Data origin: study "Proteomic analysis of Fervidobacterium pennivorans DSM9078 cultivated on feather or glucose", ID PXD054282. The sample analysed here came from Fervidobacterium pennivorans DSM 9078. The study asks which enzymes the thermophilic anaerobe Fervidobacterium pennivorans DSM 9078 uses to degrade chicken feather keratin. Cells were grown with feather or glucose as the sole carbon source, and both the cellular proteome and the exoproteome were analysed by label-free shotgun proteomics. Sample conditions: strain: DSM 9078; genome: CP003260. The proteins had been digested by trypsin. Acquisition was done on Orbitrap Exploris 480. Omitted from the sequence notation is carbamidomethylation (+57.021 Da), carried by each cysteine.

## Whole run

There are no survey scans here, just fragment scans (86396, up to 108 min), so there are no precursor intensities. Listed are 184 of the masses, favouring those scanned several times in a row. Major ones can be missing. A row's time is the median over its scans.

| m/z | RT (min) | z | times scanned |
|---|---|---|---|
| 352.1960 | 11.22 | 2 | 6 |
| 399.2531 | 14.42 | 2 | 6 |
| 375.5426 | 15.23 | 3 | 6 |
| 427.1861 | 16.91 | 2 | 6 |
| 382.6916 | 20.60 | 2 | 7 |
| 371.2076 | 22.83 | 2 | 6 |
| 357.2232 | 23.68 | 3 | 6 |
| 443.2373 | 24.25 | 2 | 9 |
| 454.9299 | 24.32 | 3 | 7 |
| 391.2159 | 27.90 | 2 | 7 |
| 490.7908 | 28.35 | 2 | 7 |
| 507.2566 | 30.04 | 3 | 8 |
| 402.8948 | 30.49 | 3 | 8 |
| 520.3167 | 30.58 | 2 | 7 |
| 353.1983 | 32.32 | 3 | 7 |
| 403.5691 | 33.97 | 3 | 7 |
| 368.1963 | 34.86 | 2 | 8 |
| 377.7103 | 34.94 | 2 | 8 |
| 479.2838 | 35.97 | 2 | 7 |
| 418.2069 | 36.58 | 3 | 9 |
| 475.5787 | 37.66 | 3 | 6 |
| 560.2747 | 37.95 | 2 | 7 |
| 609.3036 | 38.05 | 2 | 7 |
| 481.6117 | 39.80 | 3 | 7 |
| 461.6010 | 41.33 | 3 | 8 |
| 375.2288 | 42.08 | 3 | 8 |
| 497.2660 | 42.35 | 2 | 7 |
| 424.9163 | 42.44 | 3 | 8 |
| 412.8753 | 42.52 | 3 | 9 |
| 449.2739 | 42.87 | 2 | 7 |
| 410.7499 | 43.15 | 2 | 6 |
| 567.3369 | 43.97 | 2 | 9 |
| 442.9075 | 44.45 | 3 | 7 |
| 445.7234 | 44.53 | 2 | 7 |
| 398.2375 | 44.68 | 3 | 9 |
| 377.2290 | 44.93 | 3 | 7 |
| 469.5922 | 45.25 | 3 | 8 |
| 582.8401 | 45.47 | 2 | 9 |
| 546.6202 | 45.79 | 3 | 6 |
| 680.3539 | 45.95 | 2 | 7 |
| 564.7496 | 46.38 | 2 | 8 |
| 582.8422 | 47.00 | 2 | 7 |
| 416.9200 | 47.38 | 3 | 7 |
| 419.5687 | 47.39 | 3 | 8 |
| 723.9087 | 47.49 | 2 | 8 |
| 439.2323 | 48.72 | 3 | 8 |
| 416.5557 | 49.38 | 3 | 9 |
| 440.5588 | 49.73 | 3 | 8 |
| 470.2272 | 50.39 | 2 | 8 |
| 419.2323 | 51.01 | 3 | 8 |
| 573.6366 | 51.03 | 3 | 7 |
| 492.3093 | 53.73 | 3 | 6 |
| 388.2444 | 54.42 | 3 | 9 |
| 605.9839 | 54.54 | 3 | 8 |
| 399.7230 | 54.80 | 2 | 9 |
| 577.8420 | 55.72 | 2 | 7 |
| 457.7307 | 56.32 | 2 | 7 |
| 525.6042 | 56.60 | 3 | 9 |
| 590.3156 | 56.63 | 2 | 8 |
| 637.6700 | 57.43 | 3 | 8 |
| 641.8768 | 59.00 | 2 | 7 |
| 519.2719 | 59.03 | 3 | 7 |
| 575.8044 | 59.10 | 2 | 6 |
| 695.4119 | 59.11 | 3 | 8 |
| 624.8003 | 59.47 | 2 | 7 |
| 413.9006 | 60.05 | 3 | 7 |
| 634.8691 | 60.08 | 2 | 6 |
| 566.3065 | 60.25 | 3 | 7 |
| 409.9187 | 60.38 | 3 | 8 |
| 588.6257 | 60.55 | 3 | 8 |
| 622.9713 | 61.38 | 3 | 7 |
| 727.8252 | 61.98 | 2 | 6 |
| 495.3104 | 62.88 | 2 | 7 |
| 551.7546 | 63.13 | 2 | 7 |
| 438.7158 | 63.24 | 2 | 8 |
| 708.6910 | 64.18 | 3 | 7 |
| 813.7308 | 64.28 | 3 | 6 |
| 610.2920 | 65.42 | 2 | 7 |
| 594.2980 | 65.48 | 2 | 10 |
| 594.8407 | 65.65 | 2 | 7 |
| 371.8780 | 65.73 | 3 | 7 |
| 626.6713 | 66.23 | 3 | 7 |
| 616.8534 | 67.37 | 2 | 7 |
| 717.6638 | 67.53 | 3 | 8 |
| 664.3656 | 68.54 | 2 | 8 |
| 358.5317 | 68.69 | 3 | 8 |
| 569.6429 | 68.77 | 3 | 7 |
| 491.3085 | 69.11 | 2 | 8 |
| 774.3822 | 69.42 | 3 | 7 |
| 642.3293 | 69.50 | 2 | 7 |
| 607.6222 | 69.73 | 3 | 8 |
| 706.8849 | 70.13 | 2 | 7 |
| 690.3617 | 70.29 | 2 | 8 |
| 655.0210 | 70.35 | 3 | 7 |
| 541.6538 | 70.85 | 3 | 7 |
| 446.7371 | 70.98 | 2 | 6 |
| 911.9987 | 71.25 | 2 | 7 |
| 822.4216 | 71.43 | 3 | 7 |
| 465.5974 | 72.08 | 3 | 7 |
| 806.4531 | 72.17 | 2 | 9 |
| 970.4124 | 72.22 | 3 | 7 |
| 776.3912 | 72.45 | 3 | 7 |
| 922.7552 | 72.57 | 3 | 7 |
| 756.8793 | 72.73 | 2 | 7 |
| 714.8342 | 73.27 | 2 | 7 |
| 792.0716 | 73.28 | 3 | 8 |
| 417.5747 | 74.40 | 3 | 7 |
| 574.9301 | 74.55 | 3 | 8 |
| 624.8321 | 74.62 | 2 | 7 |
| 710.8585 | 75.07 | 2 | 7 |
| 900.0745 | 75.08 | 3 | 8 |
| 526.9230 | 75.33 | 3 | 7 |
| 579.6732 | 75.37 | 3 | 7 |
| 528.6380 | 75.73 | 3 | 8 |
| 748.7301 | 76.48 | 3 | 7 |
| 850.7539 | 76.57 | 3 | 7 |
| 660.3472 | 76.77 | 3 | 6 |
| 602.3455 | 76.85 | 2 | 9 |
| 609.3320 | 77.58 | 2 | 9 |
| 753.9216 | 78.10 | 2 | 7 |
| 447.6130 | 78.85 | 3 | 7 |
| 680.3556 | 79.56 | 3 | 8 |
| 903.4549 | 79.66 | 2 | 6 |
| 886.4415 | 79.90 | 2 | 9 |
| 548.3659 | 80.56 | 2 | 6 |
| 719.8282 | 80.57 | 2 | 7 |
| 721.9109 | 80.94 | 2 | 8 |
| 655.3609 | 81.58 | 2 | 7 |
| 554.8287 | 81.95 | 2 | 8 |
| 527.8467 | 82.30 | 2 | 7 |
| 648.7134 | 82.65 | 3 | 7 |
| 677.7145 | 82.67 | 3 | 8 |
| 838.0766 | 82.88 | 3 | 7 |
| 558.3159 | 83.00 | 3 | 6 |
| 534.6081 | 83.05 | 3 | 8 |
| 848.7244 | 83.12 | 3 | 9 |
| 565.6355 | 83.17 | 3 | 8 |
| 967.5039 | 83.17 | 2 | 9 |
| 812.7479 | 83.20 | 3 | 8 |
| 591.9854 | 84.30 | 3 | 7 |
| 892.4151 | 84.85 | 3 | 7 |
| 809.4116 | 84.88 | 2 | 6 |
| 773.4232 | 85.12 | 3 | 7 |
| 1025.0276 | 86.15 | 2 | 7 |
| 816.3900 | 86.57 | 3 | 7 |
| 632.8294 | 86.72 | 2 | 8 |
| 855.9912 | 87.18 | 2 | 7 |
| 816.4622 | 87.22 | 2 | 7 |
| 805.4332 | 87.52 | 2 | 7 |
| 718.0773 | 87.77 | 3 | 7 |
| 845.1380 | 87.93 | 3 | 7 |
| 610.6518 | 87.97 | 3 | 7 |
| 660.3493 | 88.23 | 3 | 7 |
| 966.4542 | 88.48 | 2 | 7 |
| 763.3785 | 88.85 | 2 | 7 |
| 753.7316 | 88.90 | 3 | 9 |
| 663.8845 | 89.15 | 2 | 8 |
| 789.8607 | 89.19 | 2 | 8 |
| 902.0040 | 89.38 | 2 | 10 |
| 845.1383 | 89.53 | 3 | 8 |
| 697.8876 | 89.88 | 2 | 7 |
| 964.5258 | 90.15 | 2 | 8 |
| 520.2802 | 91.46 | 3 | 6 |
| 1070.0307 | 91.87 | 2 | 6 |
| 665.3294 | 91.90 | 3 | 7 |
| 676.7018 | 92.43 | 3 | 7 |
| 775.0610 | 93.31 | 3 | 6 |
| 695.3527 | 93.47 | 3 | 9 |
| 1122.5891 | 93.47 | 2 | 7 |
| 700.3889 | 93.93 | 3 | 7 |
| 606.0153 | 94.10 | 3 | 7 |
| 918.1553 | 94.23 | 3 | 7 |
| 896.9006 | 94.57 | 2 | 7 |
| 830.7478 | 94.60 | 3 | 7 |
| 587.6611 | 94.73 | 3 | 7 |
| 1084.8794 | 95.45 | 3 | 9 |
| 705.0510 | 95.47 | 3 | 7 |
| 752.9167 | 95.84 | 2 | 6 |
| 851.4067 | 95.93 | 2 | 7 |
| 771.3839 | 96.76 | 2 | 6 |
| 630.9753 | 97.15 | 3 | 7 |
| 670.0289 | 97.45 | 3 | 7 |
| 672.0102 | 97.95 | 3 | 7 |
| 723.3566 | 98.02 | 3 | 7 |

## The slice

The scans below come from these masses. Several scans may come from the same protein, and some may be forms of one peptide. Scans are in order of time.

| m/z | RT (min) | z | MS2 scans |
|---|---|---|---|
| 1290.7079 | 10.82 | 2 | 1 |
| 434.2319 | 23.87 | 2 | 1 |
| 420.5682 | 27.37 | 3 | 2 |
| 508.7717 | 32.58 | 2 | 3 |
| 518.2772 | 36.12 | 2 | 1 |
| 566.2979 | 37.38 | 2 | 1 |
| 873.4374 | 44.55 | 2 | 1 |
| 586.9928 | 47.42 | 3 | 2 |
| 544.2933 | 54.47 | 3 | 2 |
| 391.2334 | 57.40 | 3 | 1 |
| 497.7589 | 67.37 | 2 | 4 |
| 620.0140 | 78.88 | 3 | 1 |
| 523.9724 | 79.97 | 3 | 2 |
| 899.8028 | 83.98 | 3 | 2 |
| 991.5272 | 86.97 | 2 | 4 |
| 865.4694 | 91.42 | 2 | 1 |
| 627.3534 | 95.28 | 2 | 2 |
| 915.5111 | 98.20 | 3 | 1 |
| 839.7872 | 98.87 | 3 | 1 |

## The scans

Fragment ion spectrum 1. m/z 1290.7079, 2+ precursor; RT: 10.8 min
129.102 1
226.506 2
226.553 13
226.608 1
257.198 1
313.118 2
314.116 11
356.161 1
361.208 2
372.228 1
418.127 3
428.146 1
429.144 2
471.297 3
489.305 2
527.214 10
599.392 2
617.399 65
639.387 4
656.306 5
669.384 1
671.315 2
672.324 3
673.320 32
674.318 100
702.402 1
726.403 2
Candidate: unidentified

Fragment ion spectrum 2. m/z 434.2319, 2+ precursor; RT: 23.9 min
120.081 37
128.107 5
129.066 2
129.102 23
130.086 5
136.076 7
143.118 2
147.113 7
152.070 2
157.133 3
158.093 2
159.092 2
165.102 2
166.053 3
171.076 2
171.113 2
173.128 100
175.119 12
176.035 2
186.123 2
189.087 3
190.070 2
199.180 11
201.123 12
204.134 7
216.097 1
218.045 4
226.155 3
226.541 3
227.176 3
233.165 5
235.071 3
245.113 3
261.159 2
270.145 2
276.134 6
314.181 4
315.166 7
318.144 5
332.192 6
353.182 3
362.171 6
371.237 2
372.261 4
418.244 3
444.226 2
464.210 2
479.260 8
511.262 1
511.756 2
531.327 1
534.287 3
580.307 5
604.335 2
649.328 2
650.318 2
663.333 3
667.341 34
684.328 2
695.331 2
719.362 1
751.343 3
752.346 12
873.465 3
Candidate: SISTFQGK
Match probability: 99%
Source protein: LysM domain-containing protein (Ferpe_2043, H9UEZ7)
Interpreted peaks: {"120.081": "imm. F", "129.102": "y1-H2O", "130.086": "y1-NH3", "147.113": "y1", "171.076": "int. ST-H2O", "173.128": "a2", "186.123": "y2-H2O", "189.087": "int. ST", "201.123": "b2", "204.134": "y2", "270.145": "b3-H2O", "276.134": "int. FQ", "314.181": "y3-H2O", "315.166": "y3-NH3", "332.192": "y3", "464.210": "int. STFQ", "479.260": "y4", "580.307": "y5", "649.328": "y6-H2O", "650.318": "y6-NH3", "667.341": "y6"}

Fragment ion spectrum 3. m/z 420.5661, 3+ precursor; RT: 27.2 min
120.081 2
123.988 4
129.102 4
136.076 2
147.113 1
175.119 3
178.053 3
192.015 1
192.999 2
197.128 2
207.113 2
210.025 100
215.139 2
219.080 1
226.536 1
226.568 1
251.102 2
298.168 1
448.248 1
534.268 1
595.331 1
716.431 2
Candidate: LEDSVAELQKK
Match probability: 60%
Source protein: LysM domain-containing protein (Ferpe_2043, H9UEZ7), if the peptide is right
Interpreted peaks: {"129.102": "y1-H2O", "147.113": "y1", "215.139": "a2", "716.431": "y6"}

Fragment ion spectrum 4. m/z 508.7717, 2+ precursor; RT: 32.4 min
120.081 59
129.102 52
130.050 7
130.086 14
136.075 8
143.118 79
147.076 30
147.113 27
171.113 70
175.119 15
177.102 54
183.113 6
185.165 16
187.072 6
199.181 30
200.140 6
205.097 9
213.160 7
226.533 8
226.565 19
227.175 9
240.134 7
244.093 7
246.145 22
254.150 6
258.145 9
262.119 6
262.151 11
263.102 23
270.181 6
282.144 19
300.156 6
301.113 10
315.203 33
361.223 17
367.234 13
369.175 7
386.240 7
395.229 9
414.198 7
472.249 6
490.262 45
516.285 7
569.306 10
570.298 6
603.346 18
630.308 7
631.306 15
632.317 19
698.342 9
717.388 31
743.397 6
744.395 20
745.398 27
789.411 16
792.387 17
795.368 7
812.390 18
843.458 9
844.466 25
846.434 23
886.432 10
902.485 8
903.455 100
Candidate: NIEERVEK
Match probability: 70%
Source protein: a variant or close relative of LysM domain-containing protein (Ferpe_2043, H9UEZ7), if the peptide is right
Interpreted peaks: {"129.102": "y1-H2O", "130.086": "y1-NH3", "147.113": "y1", "200.140": "a2", "258.145": "y2-H2O", "789.411": "y6", "902.485": "y7"}

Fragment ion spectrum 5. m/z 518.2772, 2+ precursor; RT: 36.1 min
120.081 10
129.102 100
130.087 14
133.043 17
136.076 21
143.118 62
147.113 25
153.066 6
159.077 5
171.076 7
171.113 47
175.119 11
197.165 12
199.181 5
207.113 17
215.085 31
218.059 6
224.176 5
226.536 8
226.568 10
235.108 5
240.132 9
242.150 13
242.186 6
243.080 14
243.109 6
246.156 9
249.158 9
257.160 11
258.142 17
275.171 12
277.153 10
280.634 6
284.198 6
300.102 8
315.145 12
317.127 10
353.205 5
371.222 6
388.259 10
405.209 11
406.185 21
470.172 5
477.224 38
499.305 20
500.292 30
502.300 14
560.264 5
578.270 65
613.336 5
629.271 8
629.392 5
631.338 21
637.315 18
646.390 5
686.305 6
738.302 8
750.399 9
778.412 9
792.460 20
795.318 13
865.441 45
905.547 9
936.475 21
Candidate: VASFENQLK
Match probability: 99%
Source protein: LysM domain-containing protein (Ferpe_2043, H9UEZ7)
Interpreted peaks: {"120.081": "imm. F", "129.102": "y1-H2O", "130.087": "y1-NH3", "143.118": "a2", "147.113": "y1", "171.113": "b2", "240.132": "b3-H2O", "242.186": "y2-H2O", "258.142": "b3", "371.222": "y3-NH3", "388.259": "y3", "405.209": "b4", "502.300": "y4", "613.336": "y5-H2O", "631.338": "y5", "778.412": "y6", "865.441": "y7", "936.475": "y8"}

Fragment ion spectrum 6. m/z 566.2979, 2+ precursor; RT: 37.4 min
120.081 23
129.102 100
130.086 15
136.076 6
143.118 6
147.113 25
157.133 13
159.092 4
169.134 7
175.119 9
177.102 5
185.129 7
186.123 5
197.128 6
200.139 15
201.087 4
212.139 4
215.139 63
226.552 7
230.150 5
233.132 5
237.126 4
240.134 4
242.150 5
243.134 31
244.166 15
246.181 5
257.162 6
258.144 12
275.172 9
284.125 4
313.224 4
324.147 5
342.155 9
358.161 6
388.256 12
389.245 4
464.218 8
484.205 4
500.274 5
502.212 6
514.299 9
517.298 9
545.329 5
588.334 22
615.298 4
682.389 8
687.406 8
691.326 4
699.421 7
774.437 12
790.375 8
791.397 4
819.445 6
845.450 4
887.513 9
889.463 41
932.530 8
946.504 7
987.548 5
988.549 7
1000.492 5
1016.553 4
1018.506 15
Candidate: LEDSVAELQK
Match probability: 99%
Source protein: LysM domain-containing protein (Ferpe_2043, H9UEZ7)
Interpreted peaks: {"129.102": "y1-H2O", "130.086": "y1-NH3", "147.113": "y1", "201.087": "int. AE", "215.139": "a2", "242.150": "int. LQ", "243.134": "b2", "257.162": "y2-H2O", "258.144": "y2-NH3", "275.172": "y2", "358.161": "b3", "388.256": "y3", "500.274": "y4-NH3", "517.298": "y4", "588.334": "y5", "615.298": "b6", "687.406": "y6", "774.437": "y7", "889.463": "y8", "1000.492": "y9-H2O", "1018.506": "y9"}

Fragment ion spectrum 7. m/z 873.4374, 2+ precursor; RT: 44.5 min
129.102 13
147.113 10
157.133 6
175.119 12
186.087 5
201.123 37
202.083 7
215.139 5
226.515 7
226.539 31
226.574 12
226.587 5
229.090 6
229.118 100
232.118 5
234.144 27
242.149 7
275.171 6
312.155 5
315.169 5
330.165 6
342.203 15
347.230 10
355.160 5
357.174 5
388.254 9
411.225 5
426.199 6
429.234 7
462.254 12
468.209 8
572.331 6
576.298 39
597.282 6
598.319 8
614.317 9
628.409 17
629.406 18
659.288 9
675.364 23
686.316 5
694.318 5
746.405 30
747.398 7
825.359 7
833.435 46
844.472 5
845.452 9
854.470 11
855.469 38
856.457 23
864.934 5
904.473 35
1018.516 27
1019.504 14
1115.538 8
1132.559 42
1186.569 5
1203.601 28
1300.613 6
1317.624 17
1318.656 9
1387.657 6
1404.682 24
Candidate: VELSNANNASAVNDLSK
Match probability: 99%
Source protein: LysM domain-containing protein (Ferpe_2043, H9UEZ7)
Interpreted peaks: {"129.102": "y1-H2O", "147.113": "y1", "186.087": "int. NA", "201.123": "a2", "202.083": "int. SN", "229.118": "b2", "234.144": "y2", "312.155": "int. ELS-H2O", "315.169": "int. LSN", "330.165": "int. ELS", "342.203": "b3", "347.230": "y3", "411.225": "b4-H2O", "429.234": "b4", "462.254": "y4", "576.298": "y5", "597.282": "b6-NH3", "614.317": "b6", "675.364": "y6", "746.405": "y7", "833.435": "y8", "904.473": "y9", "1018.516": "y10", "1115.538": "y11-NH3", "1132.559": "y11", "1186.569": "y12-NH3", "1203.601": "y12", "1300.613": "y13-NH3", "1404.682": "y14"}

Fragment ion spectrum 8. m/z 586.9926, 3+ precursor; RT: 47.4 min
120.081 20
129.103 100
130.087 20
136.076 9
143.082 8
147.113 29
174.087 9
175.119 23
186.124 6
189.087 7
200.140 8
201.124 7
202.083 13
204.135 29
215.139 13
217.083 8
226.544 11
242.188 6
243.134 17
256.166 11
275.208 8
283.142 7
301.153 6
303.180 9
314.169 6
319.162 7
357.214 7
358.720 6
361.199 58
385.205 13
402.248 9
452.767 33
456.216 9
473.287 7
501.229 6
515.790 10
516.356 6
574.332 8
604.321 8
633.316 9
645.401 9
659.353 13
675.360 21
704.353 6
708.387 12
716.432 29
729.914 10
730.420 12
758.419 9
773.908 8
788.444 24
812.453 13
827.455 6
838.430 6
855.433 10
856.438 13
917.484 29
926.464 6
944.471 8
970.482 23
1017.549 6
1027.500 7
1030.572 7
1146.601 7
Candidate: NSVAKLEDSVAELQKK
Match probability: 99%
Source protein: LysM domain-containing protein (Ferpe_2043, H9UEZ7)
Interpreted peaks: {"129.103": "y1-H2O", "130.087": "y1-NH3", "147.113": "y1", "174.087": "a2", "202.083": "b2", "275.208": "y2", "283.142": "b3-H2O", "301.153": "b3", "358.720": "y6 2+", "516.356": "y4", "645.401": "y5", "716.432": "y6", "729.914": "y13 2+", "730.420": "y13 2+ isotope", "926.464": "b9-H2O", "944.471": "b9", "1017.549": "y9", "1146.601": "y10"}

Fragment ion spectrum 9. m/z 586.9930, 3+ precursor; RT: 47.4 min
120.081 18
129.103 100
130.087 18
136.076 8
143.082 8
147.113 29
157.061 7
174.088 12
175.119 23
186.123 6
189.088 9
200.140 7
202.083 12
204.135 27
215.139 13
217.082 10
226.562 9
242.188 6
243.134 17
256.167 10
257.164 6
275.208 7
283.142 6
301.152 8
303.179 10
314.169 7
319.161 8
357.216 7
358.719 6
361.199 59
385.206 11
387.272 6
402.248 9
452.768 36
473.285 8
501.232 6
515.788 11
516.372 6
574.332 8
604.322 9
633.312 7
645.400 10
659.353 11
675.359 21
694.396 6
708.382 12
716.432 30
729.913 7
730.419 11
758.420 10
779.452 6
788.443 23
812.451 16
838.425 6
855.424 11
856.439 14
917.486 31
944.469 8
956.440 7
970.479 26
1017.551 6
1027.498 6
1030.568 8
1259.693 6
Same precursor as scan 8 and at about the same time. Shared peaks include scan 8's b9, y1, y2, y5, y6, y6 2+, y9 and y13 2+.
Candidate: NSVAKLEDSVAELQKK
Match probability: 99%
Source protein: LysM domain-containing protein (Ferpe_2043, H9UEZ7)
Interpreted peaks: {"129.103": "y1-H2O", "130.087": "y1-NH3", "147.113": "y1", "174.088": "a2", "202.083": "b2", "275.208": "y2", "283.142": "b3-H2O", "301.152": "b3", "358.719": "y6 2+", "645.400": "y5", "694.396": "y12 2+", "716.432": "y6", "729.913": "y13 2+", "730.419": "y13 2+ isotope", "779.452": "y14 2+", "944.469": "b9", "1017.551": "y9", "1259.693": "y11"}

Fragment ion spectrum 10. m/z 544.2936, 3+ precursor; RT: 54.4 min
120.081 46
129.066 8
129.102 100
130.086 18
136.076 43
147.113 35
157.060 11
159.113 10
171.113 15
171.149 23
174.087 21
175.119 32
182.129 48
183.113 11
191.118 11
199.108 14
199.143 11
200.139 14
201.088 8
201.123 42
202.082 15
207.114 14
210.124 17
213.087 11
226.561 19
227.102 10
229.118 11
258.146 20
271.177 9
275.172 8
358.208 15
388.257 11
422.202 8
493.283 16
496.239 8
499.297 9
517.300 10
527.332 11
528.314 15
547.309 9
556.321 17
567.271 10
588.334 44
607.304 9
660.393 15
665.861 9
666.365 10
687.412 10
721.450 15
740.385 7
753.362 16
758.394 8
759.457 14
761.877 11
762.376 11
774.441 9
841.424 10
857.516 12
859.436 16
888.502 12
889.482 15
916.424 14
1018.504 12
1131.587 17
Relative to scan 8, the neutral mass is about 128.10 Da lighter. Recurring here: that scan's b2 and y1. Shifted by that mass, divided by the ion's charge: scan 8's y4 to 388.257 (y3 here), y5 to 517.300 (y4 here), y6 to 588.334 (y5 here), y10 to 1018.504 (y9 here), y13 2+ to 665.861 (y12 2+ here).
Candidate: NSVAKLEDSVAELQK
Match probability: 99%
Source protein: LysM domain-containing protein (Ferpe_2043, H9UEZ7)
Interpreted peaks: {"129.102": "y1-H2O", "130.086": "y1-NH3", "147.113": "y1", "174.087": "a2", "202.082": "b2", "258.146": "y2-NH3", "275.172": "y2", "388.257": "y3", "517.300": "y4", "588.334": "y5", "665.861": "y12 2+", "666.365": "y12 2+ isotope", "687.412": "y6", "774.441": "y7", "1018.504": "y9", "1131.587": "y10"}

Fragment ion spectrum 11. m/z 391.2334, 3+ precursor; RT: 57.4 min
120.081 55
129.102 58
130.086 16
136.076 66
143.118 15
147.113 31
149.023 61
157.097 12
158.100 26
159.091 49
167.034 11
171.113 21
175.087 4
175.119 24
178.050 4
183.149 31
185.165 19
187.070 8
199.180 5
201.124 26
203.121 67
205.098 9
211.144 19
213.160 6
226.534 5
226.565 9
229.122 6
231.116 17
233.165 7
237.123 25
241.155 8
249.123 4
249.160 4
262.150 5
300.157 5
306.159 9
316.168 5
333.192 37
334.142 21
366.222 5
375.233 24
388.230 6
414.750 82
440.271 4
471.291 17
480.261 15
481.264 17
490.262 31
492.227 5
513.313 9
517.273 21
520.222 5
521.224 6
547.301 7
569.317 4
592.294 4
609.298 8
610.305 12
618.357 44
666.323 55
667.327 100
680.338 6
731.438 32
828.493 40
Candidate: MVLPLKDLSR
Match probability: 99%
Source protein: Redox-sensing transcriptional repressor Rex (rex, H9UBT4)
Interpreted peaks: {"175.119": "y1", "203.121": "a2", "231.116": "b2", "237.123": "y4-NH3 2+", "262.150": "y2", "366.222": "y6 2+", "375.233": "y3", "414.750": "y7 2+", "471.291": "y8 2+", "490.262": "y4", "618.357": "y5", "731.438": "y6", "828.493": "y7"}

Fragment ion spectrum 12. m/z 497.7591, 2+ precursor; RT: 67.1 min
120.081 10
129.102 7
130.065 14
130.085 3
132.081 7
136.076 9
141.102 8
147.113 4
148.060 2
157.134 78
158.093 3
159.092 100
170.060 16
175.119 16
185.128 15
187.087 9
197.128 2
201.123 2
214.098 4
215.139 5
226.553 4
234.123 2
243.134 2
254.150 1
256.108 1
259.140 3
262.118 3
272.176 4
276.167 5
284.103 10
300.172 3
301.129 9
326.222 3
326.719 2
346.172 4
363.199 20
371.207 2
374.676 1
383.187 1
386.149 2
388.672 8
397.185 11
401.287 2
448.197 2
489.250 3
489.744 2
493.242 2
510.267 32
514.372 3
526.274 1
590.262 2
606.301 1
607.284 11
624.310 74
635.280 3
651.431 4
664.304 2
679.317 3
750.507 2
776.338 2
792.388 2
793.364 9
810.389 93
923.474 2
Candidate: ALWNFSTR
Match probability: 99%
Source protein: Redox-sensing transcriptional repressor Rex (rex, H9UBT4)
Interpreted peaks: {"120.081": "imm. F", "157.134": "a2", "158.093": "y1-NH3", "159.092": "imm. W", "175.119": "y1", "185.128": "b2", "234.123": "int. NF-CO", "259.140": "y2-NH3", "262.118": "int. NF", "272.176": "int. LW-CO", "276.167": "y2", "300.172": "int. LW", "301.129": "int. WN", "346.172": "y3-NH3", "363.199": "y3", "371.207": "b3", "397.185": "y6-NH3 2+", "448.197": "int. WNF", "489.250": "p-NH3 2+", "493.242": "y4-NH3", "510.267": "y4", "606.301": "y5-H2O", "607.284": "y5-NH3", "624.310": "y5", "793.364": "y6-NH3", "810.389": "y6", "923.474": "y7"}

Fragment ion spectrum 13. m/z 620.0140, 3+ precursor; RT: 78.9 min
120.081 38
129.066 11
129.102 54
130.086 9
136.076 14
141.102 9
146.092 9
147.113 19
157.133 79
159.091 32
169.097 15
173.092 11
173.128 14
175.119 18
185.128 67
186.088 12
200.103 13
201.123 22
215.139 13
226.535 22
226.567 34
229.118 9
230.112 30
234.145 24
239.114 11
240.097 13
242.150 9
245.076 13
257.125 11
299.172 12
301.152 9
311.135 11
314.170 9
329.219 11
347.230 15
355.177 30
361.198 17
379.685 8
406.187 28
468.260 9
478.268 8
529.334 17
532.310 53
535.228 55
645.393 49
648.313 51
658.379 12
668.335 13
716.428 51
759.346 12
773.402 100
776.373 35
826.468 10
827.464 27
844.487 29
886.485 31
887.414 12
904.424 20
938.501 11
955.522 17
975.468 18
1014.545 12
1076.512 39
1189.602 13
Candidate: KVTTVEDIQQALGQLSK
Match probability: 99%
Source protein: LysM domain-containing protein (Ferpe_2043, H9UEZ7)
Interpreted peaks: {"129.102": "y1-H2O", "130.086": "y1-NH3", "147.113": "y1", "234.145": "y2", "242.150": "int. ALG", "299.172": "int. LGQ", "329.219": "b3", "347.230": "y3", "478.268": "y9-NH3 2+", "529.334": "b5", "532.310": "y5", "645.393": "y6", "658.379": "b6", "716.428": "y7", "773.402": "b7", "826.468": "y8-H2O", "827.464": "y8-NH3", "844.487": "y8", "886.485": "b8", "955.522": "y9-NH3", "1014.545": "b9"}
Probably mixed in: ALEPAWITAQQIEACR [z=3] - y1 175.119, b2 185.128, b3 314.170, y3 406.187, y4 535.228, y5 648.313, b6 668.335, y6 776.373, y7 904.424, y8 975.468, y9 1076.512, y10 1189.602

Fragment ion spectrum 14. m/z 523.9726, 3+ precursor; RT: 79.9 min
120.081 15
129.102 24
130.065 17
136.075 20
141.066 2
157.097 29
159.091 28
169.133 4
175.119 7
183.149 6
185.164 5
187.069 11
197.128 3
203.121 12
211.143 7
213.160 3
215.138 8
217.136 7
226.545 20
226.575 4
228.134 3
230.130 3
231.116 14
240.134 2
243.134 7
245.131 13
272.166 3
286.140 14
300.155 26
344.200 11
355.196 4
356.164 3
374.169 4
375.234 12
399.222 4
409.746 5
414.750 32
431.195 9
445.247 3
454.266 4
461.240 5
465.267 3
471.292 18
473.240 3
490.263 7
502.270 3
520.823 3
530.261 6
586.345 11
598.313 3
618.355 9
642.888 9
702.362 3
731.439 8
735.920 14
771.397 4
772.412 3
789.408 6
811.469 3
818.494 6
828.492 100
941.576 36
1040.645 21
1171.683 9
Against scan 11, the neutral mass is about 398.22 Da heavier. Recurring here: scan 11's y1, y3, y4, y5, y6, y7, y7 2+ and y8 2+.
Candidate: VGELMVLPLKDLSR
Match probability: 99%
Source protein: Redox-sensing transcriptional repressor Rex (rex, H9UBT4)
Interpreted peaks: {"129.102": "a2", "157.097": "b2", "175.119": "y1", "183.149": "int. LP-CO", "185.164": "int. VL-CO", "187.069": "int. GE", "203.121": "int. MV-CO", "211.143": "int. LP", "213.160": "int. VL", "215.138": "int. EL-CO", "217.136": "int. LM-CO", "231.116": "int. MV", "243.134": "int. EL", "245.131": "int. LM", "286.140": "b3", "300.155": "int. GEL", "344.200": "int. LMV", "375.234": "y3", "399.222": "b4", "414.750": "y7 2+", "431.195": "int. GELM", "454.266": "int. PLKD", "471.292": "y8 2+", "473.240": "int. ELMV", "490.263": "y4", "502.270": "a5", "520.823": "y9 2+", "530.261": "b5", "586.345": "y10 2+", "618.355": "y5", "642.888": "y11 2+", "731.439": "y6", "735.920": "y13 2+", "811.469": "y7-NH3", "828.492": "y7", "941.576": "y8", "1040.645": "y9", "1171.683": "y10"}

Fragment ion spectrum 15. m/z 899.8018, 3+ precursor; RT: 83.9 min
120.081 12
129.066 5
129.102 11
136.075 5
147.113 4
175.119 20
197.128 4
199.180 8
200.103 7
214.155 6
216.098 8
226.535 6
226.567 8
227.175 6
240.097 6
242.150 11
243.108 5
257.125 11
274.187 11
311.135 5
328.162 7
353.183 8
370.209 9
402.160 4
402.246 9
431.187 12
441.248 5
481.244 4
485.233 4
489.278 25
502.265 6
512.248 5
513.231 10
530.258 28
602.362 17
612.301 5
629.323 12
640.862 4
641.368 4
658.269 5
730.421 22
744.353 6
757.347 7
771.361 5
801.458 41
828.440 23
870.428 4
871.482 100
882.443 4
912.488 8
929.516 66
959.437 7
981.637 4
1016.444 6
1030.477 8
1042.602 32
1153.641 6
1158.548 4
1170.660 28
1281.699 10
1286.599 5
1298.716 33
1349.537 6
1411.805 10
Candidate: TSQNVVDSQAQQIQQIQAQLSQVR
Match probability: 99%
Source protein: LysM domain-containing protein (Ferpe_2043, H9UEZ7)
Interpreted peaks: {"175.119": "y1", "200.103": "int. QA", "214.155": "int. QI-CO", "216.098": "int. SQ", "242.150": "int. QI", "243.108": "int. QN", "257.125": "int. QQ", "274.187": "y2", "328.162": "int. QAQ", "370.209": "int. QQI", "402.160": "int. DSQA", "402.246": "y3", "431.187": "b4", "441.248": "int. QNVV", "489.278": "y4", "502.265": "a5", "512.248": "b5-H2O", "513.231": "b5-NH3", "530.258": "b5", "602.362": "y5", "612.301": "b6-NH3", "629.323": "b6", "640.862": "y11-H2O 2+", "641.368": "y11-H2O 2+ isotope", "730.421": "y6", "744.353": "b7", "801.458": "y7", "912.488": "y8-NH3", "929.516": "y8", "959.437": "b9", "1030.477": "b10", "1042.602": "y9", "1153.641": "y10-NH3", "1158.548": "b11", "1170.660": "y10", "1281.699": "y11-NH3", "1286.599": "b12", "1298.716": "y11", "1411.805": "y12"}

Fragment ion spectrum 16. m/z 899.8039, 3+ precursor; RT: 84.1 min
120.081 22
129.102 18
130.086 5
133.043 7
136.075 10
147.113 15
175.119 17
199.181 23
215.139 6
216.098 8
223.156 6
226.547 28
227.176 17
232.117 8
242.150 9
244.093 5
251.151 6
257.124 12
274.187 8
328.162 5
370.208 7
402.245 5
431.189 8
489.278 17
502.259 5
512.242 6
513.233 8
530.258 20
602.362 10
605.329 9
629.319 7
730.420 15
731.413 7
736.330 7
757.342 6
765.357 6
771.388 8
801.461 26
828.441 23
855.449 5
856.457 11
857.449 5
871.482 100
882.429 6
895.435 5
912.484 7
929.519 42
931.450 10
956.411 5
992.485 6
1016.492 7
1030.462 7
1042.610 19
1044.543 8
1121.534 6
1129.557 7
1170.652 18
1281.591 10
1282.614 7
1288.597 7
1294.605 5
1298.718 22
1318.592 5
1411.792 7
Same precursor as scan 15 and at about the same time. The peaks in common include that scan's y5, y6, y7, y8, y9, y10, y11 and y12.
Candidate: TSQNVVDSQAQQIQQIQAQLSQVR
Match probability: 99%
Source protein: LysM domain-containing protein (Ferpe_2043, H9UEZ7)
Interpreted peaks: {"175.119": "y1", "274.187": "y2", "328.162": "int. QAQ", "370.208": "int. QQI", "402.245": "y3", "431.189": "b4", "489.278": "y4", "502.259": "a5", "512.242": "b5-H2O", "513.233": "b5-NH3", "530.258": "b5", "602.362": "y5", "629.319": "b6", "730.420": "y6", "801.461": "y7", "912.484": "y8-NH3", "929.519": "y8", "1042.610": "y9", "1170.652": "y10", "1298.718": "y11", "1411.792": "y12"}

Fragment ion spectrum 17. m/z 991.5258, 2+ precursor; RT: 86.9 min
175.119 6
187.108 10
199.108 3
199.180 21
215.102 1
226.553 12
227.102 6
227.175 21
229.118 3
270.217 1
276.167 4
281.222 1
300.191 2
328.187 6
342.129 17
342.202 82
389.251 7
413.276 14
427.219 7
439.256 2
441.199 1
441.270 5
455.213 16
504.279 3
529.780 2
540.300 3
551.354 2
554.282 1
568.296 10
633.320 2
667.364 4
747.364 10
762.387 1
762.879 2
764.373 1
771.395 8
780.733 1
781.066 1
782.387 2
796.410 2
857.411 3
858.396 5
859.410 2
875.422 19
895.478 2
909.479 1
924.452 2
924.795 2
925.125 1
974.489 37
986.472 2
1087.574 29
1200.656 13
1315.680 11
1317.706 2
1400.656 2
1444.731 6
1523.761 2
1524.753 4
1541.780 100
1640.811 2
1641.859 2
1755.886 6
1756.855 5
Candidate: ILDVPEDIIVQNEDITR
Match probability: 99%
Source protein: Redox-sensing transcriptional repressor Rex (rex, H9UBT4)
Interpreted peaks: {"175.119": "y1", "187.108": "int. DV-CO", "199.108": "int. PE-CO", "199.180": "a2", "215.102": "int. DV", "227.102": "int. PE", "227.175": "b2", "229.118": "int. LD", "276.167": "y2", "328.187": "int. LDV", "342.129": "int. PED", "342.202": "b3", "389.251": "y3", "413.276": "a4", "441.199": "int. DVPE", "441.270": "b4", "455.213": "int. PEDI", "504.279": "y4", "568.296": "int. PEDII", "633.320": "y5", "667.364": "b6", "747.364": "y6", "762.387": "y13-H2O 2+", "762.879": "y13-NH3 2+", "771.395": "y13 2+", "782.387": "b7", "857.411": "y7-H2O", "858.396": "y7-NH3", "875.422": "y7", "895.478": "b8", "974.489": "y8", "1087.574": "y9", "1200.656": "y10", "1315.680": "y11", "1444.731": "y12", "1523.761": "y13-H2O", "1524.753": "y13-NH3", "1541.780": "y13", "1755.886": "y15"}

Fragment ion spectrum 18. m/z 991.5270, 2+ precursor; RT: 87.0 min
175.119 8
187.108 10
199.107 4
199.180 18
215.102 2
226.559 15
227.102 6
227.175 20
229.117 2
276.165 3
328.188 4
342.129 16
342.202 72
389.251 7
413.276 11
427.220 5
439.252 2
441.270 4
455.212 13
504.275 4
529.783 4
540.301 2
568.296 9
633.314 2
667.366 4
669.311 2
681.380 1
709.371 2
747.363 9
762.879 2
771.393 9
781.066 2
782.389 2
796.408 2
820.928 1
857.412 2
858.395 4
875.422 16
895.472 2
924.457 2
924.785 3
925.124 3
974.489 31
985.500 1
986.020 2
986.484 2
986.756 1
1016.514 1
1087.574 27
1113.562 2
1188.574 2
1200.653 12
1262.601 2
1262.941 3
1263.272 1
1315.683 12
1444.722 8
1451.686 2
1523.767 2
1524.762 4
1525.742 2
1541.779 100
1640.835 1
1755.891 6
Same precursor as scan 17 and at about the same time. The peaks in common include scan 17's y7, y8, y9, y10, y11, y12, y13 and y13 2+.
Candidate: ILDVPEDIIVQNEDITR
Match probability: 99%
Source protein: Redox-sensing transcriptional repressor Rex (rex, H9UBT4)
Interpreted peaks: {"175.119": "y1", "187.108": "int. DV-CO", "199.107": "int. PE-CO", "199.180": "a2", "215.102": "int. DV", "227.102": "int. PE", "227.175": "b2", "229.117": "int. LD", "276.165": "y2", "328.188": "int. LDV", "342.129": "int. PED", "342.202": "b3", "389.251": "y3", "413.276": "a4", "441.270": "b4", "455.212": "int. PEDI", "504.275": "y4", "568.296": "int. PEDII", "633.314": "y5", "667.366": "b6", "747.363": "y6", "762.879": "y13-NH3 2+", "771.393": "y13 2+", "782.389": "b7", "820.928": "y14 2+", "857.412": "y7-H2O", "858.395": "y7-NH3", "875.422": "y7", "895.472": "b8", "974.489": "y8", "1087.574": "y9", "1200.653": "y10", "1315.683": "y11", "1444.722": "y12", "1523.767": "y13-H2O", "1524.762": "y13-NH3", "1541.779": "y13", "1640.835": "y14"}

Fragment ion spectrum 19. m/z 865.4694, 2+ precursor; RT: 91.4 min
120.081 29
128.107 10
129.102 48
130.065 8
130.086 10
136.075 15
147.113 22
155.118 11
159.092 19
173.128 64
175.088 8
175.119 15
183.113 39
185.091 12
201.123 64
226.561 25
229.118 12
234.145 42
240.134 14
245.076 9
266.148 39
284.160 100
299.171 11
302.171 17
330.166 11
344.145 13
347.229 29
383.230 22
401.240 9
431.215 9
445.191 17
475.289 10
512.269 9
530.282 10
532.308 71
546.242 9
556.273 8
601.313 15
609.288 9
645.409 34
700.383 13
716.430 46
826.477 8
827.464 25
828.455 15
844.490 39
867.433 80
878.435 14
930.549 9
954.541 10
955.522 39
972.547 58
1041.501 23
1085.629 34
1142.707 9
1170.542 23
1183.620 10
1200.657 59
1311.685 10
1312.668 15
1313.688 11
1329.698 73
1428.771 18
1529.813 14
Against scan 13, this peptide measures about 128.10 Da lighter. Recurring here: scan 13's y1, y2, y3, y5, y7 and y8. Moved by the same mass: that scan's b3 to 201.123 (b2 here), b5 to 401.240 (b4 here), b6 to 530.282 (b5 here).
Candidate: VTTVEDIQQALGQLSK
Match probability: 99%
Source protein: LysM domain-containing protein (Ferpe_2043, H9UEZ7)
Interpreted peaks: {"129.102": "y1-H2O", "130.086": "y1-NH3", "147.113": "y1", "173.128": "a2", "183.113": "b2-H2O", "201.123": "b2", "229.118": "int. VE", "234.145": "y2", "245.076": "int. ED", "284.160": "b3-H2O", "299.171": "int. LGQ", "302.171": "b3", "330.166": "int. TVE", "344.145": "int. VED", "347.229": "y3", "383.230": "b4-H2O", "401.240": "b4", "431.215": "int. TTVE", "445.191": "int. TVED", "475.289": "y4", "512.269": "b5-H2O", "530.282": "b5", "532.308": "y5", "716.430": "y7", "826.477": "y8-H2O", "827.464": "y8-NH3", "844.490": "y8", "954.541": "y9-H2O", "955.522": "y9-NH3", "972.547": "y9", "1085.629": "y10", "1200.657": "y11", "1311.685": "y12-H2O", "1312.668": "y12-NH3", "1329.698": "y12", "1428.771": "y13", "1529.813": "y14"}

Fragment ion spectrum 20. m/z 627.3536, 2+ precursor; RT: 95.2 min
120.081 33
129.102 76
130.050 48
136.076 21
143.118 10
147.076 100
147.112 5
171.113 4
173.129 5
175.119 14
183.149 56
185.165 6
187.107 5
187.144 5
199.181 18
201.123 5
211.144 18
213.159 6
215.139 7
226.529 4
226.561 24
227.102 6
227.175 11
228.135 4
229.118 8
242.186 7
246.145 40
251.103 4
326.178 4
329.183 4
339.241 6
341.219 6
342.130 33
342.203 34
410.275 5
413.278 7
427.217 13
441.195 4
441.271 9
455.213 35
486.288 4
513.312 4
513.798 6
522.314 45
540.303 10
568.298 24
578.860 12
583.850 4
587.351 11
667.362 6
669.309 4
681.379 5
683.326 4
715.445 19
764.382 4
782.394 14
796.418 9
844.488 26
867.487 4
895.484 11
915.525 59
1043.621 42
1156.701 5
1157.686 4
Against scan 17, the neutral mass is about 728.34 Da lighter. Recurring here: scan 17's b2, b3, b4, b6, b7 and b8. Shifted by that mass: scan 17's y7 to 147.076 (y1 here), y8 to 246.145 (y2 here).
Candidate: ILDVPEDIIVQ
Match probability: 99%
Source protein: Redox-sensing transcriptional repressor Rex (rex, H9UBT4)
Interpreted peaks: {"130.050": "y1-NH3", "147.076": "y1", "199.181": "a2", "227.175": "b2", "228.135": "y2-H2O", "229.118": "y2-NH3", "246.145": "y2", "341.219": "y3-H2O", "342.130": "int. PED", "342.203": "b3", "413.278": "a4", "441.195": "int. DVPE", "441.271": "b4", "455.213": "int. PEDI", "568.298": "int. PEDII", "667.362": "b6", "764.382": "b7-H2O", "782.394": "b7", "867.487": "a8", "895.484": "b8"}

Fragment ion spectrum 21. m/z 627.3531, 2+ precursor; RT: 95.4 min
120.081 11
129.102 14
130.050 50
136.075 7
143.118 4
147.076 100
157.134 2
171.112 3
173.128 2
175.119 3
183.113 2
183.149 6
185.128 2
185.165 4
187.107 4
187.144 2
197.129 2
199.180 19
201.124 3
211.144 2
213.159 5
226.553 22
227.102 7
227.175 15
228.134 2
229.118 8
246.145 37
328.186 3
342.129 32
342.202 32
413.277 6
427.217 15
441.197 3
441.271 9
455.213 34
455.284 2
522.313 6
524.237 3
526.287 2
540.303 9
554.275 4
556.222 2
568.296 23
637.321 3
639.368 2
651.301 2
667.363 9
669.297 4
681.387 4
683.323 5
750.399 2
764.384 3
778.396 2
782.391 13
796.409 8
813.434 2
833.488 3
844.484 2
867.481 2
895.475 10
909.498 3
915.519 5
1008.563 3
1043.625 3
The same precursor as scan 20 and at about the same time. The peaks in common include scan 20's b2, b3, b4, b6, b7, b8, y1 and y2.
Candidate: ILDVPEDIIVQ
Match probability: 99%
Source protein: Redox-sensing transcriptional repressor Rex (rex, H9UBT4)
Interpreted peaks: {"130.050": "y1-NH3", "147.076": "y1", "185.165": "int. IV-CO", "197.129": "int. VP", "199.180": "a2", "213.159": "int. IV", "227.102": "int. PE", "227.175": "b2", "228.134": "y2-H2O", "229.118": "y2-NH3", "246.145": "y2", "328.186": "int. LDV", "342.129": "int. PED", "342.202": "b3", "413.277": "a4", "441.197": "int. DVPE", "441.271": "b4", "455.213": "int. PEDI", "455.284": "y4-NH3", "568.296": "int. PEDII", "639.368": "a6", "667.363": "b6", "764.384": "b7-H2O", "782.391": "b7", "796.409": "y7-NH3", "813.434": "y7", "867.481": "a8", "895.475": "b8", "1008.563": "b9"}

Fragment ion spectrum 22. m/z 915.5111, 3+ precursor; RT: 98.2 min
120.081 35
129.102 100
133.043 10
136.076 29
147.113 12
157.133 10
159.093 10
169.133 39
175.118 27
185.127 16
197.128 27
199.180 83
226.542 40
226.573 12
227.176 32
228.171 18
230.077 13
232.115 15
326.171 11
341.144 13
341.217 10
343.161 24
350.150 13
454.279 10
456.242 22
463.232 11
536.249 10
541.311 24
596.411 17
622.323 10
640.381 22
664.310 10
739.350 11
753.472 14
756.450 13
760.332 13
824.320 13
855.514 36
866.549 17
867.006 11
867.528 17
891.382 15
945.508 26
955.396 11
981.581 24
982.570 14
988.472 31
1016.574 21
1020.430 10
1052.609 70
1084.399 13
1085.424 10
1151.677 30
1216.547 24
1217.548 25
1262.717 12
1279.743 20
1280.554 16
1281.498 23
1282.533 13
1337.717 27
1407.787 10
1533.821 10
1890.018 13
Candidate: VKIAAICVPENAAQQVADLLVSHGIK
Match probability: 99%
Source protein: Redox-sensing transcriptional repressor Rex (rex, H9UBT4)
Interpreted peaks: {"129.102": "y1-H2O", "133.043": "imm. C(cam)", "147.113": "y1", "228.171": "b2", "326.171": "int. VPE", "341.144": "int. PEN", "454.279": "y4", "541.311": "y5", "596.411": "b6", "640.381": "y6", "753.472": "y7", "756.450": "b7", "855.514": "b8", "866.549": "y8", "945.508": "y18 2+", "981.581": "y9", "1052.609": "y10", "1151.677": "y11", "1262.717": "y12-NH3", "1279.743": "y12", "1337.717": "b13", "1407.787": "y13", "1890.018": "y18"}

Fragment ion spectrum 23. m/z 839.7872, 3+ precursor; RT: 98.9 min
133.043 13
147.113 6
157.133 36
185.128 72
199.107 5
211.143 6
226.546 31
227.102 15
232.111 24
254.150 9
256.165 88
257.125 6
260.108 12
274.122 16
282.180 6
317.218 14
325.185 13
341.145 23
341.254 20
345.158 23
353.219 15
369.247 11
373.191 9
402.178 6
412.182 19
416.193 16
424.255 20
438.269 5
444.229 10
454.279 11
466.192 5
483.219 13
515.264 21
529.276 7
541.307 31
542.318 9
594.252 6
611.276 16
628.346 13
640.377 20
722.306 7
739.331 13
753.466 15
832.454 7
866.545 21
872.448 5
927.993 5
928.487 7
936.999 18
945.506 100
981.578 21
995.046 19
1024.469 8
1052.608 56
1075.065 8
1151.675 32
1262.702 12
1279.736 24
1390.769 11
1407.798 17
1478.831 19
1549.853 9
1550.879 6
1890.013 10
Against scan 22, the neutral mass is about 227.17 Da lighter. Recurring here: scan 22's y8, y9, y10, y11, y12, y13, y18 and y18 2+. Moved by the same mass: that scan's b6 to 369.247 (b4 here), b7 to 529.276 (b5 here), b8 to 628.346 (b6 here).
Candidate: IAAICVPENAAQQVADLLVSHGIK
Match probability: 99%
Source protein: Redox-sensing transcriptional repressor Rex (rex, H9UBT4)
Interpreted peaks: {"133.043": "imm. C(cam)", "147.113": "y1", "157.133": "a2", "185.128": "b2", "199.107": "int. PE-CO", "227.102": "int. PE", "232.111": "int. CV-CO", "256.165": "b3", "257.125": "int. QQ", "260.108": "int. CV", "274.122": "int. IC", "317.218": "y3", "341.145": "int. PEN", "341.254": "a4", "345.158": "int. AIC", "369.247": "b4", "373.191": "int. ICV", "412.182": "int. PENA", "416.193": "int. AAIC", "444.229": "int. AICV", "454.279": "y4", "483.219": "int. PENAA", "529.276": "b5", "541.307": "y5", "611.276": "int. PENAAQ", "628.346": "b6", "640.377": "y6", "753.466": "y7", "832.454": "y16 2+", "866.545": "y8", "936.999": "y18-NH3 2+", "945.506": "y18 2+", "981.578": "y9", "995.046": "y19 2+", "1052.608": "y10", "1075.065": "y20 2+", "1151.675": "y11", "1262.702": "y12-NH3", "1279.736": "y12", "1390.769": "y13-NH3", "1407.798": "y13", "1478.831": "y14", "1549.853": "y15", "1890.013": "y18"}

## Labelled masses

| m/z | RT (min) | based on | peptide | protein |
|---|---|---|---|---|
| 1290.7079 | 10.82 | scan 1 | unassigned | - |
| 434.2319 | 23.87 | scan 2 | SISTFQGK | LysM domain-containing protein (H9UEZ7) |
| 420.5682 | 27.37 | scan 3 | LEDSVAELQKK (uncertain) | LysM domain-containing protein (H9UEZ7), if the peptide is right |
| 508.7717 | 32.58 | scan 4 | NIEERVEK (uncertain) | a variant or close relative of LysM domain-containing protein (H9UEZ7), if the peptide is right |
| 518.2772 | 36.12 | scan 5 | VASFENQLK | LysM domain-containing protein (H9UEZ7) |
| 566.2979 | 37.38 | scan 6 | LEDSVAELQK | LysM domain-containing protein (H9UEZ7) |
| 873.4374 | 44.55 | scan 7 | VELSNANNASAVNDLSK | LysM domain-containing protein (H9UEZ7) |
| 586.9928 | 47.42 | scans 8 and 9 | NSVAKLEDSVAELQKK | LysM domain-containing protein (H9UEZ7) |
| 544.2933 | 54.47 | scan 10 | NSVAKLEDSVAELQK | LysM domain-containing protein (H9UEZ7) |
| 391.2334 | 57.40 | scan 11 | MVLPLKDLSR | rex |
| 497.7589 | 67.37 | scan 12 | ALWNFSTR | rex |
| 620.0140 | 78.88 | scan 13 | KVTTVEDIQQALGQLSK | LysM domain-containing protein (H9UEZ7) |
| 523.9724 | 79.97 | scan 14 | VGELMVLPLKDLSR | rex |
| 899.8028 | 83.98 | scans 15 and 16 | TSQNVVDSQAQQIQQIQAQLSQVR | LysM domain-containing protein (H9UEZ7) |
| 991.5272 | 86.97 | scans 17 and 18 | ILDVPEDIIVQNEDITR | rex |
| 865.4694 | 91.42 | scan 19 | VTTVEDIQQALGQLSK | LysM domain-containing protein (H9UEZ7) |
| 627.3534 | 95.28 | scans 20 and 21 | ILDVPEDIIVQ | rex |
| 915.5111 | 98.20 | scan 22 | VKIAAICVPENAAQQVADLLVSHGIK | rex |
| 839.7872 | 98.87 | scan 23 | IAAICVPENAAQQVADLLVSHGIK | rex |

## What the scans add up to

- Scans 2, 5, 6, 7, 8, 9, 10, 13, 15, 16 and 19: 9 peptides of LysM domain-containing protein (Ferpe_2043, H9UEZ7). These scans cover residues 62-117, 122-138 and 146-162 of its 494 residues. Scans 3 and 4 may belong here too.
- Scans 11, 12, 14, 17, 18, 20, 21, 22 and 23: 7 peptides of Redox-sensing transcriptional repressor Rex (rex, H9UBT4). These scans cover residues 132-145 and 152-202 of its 231 residues.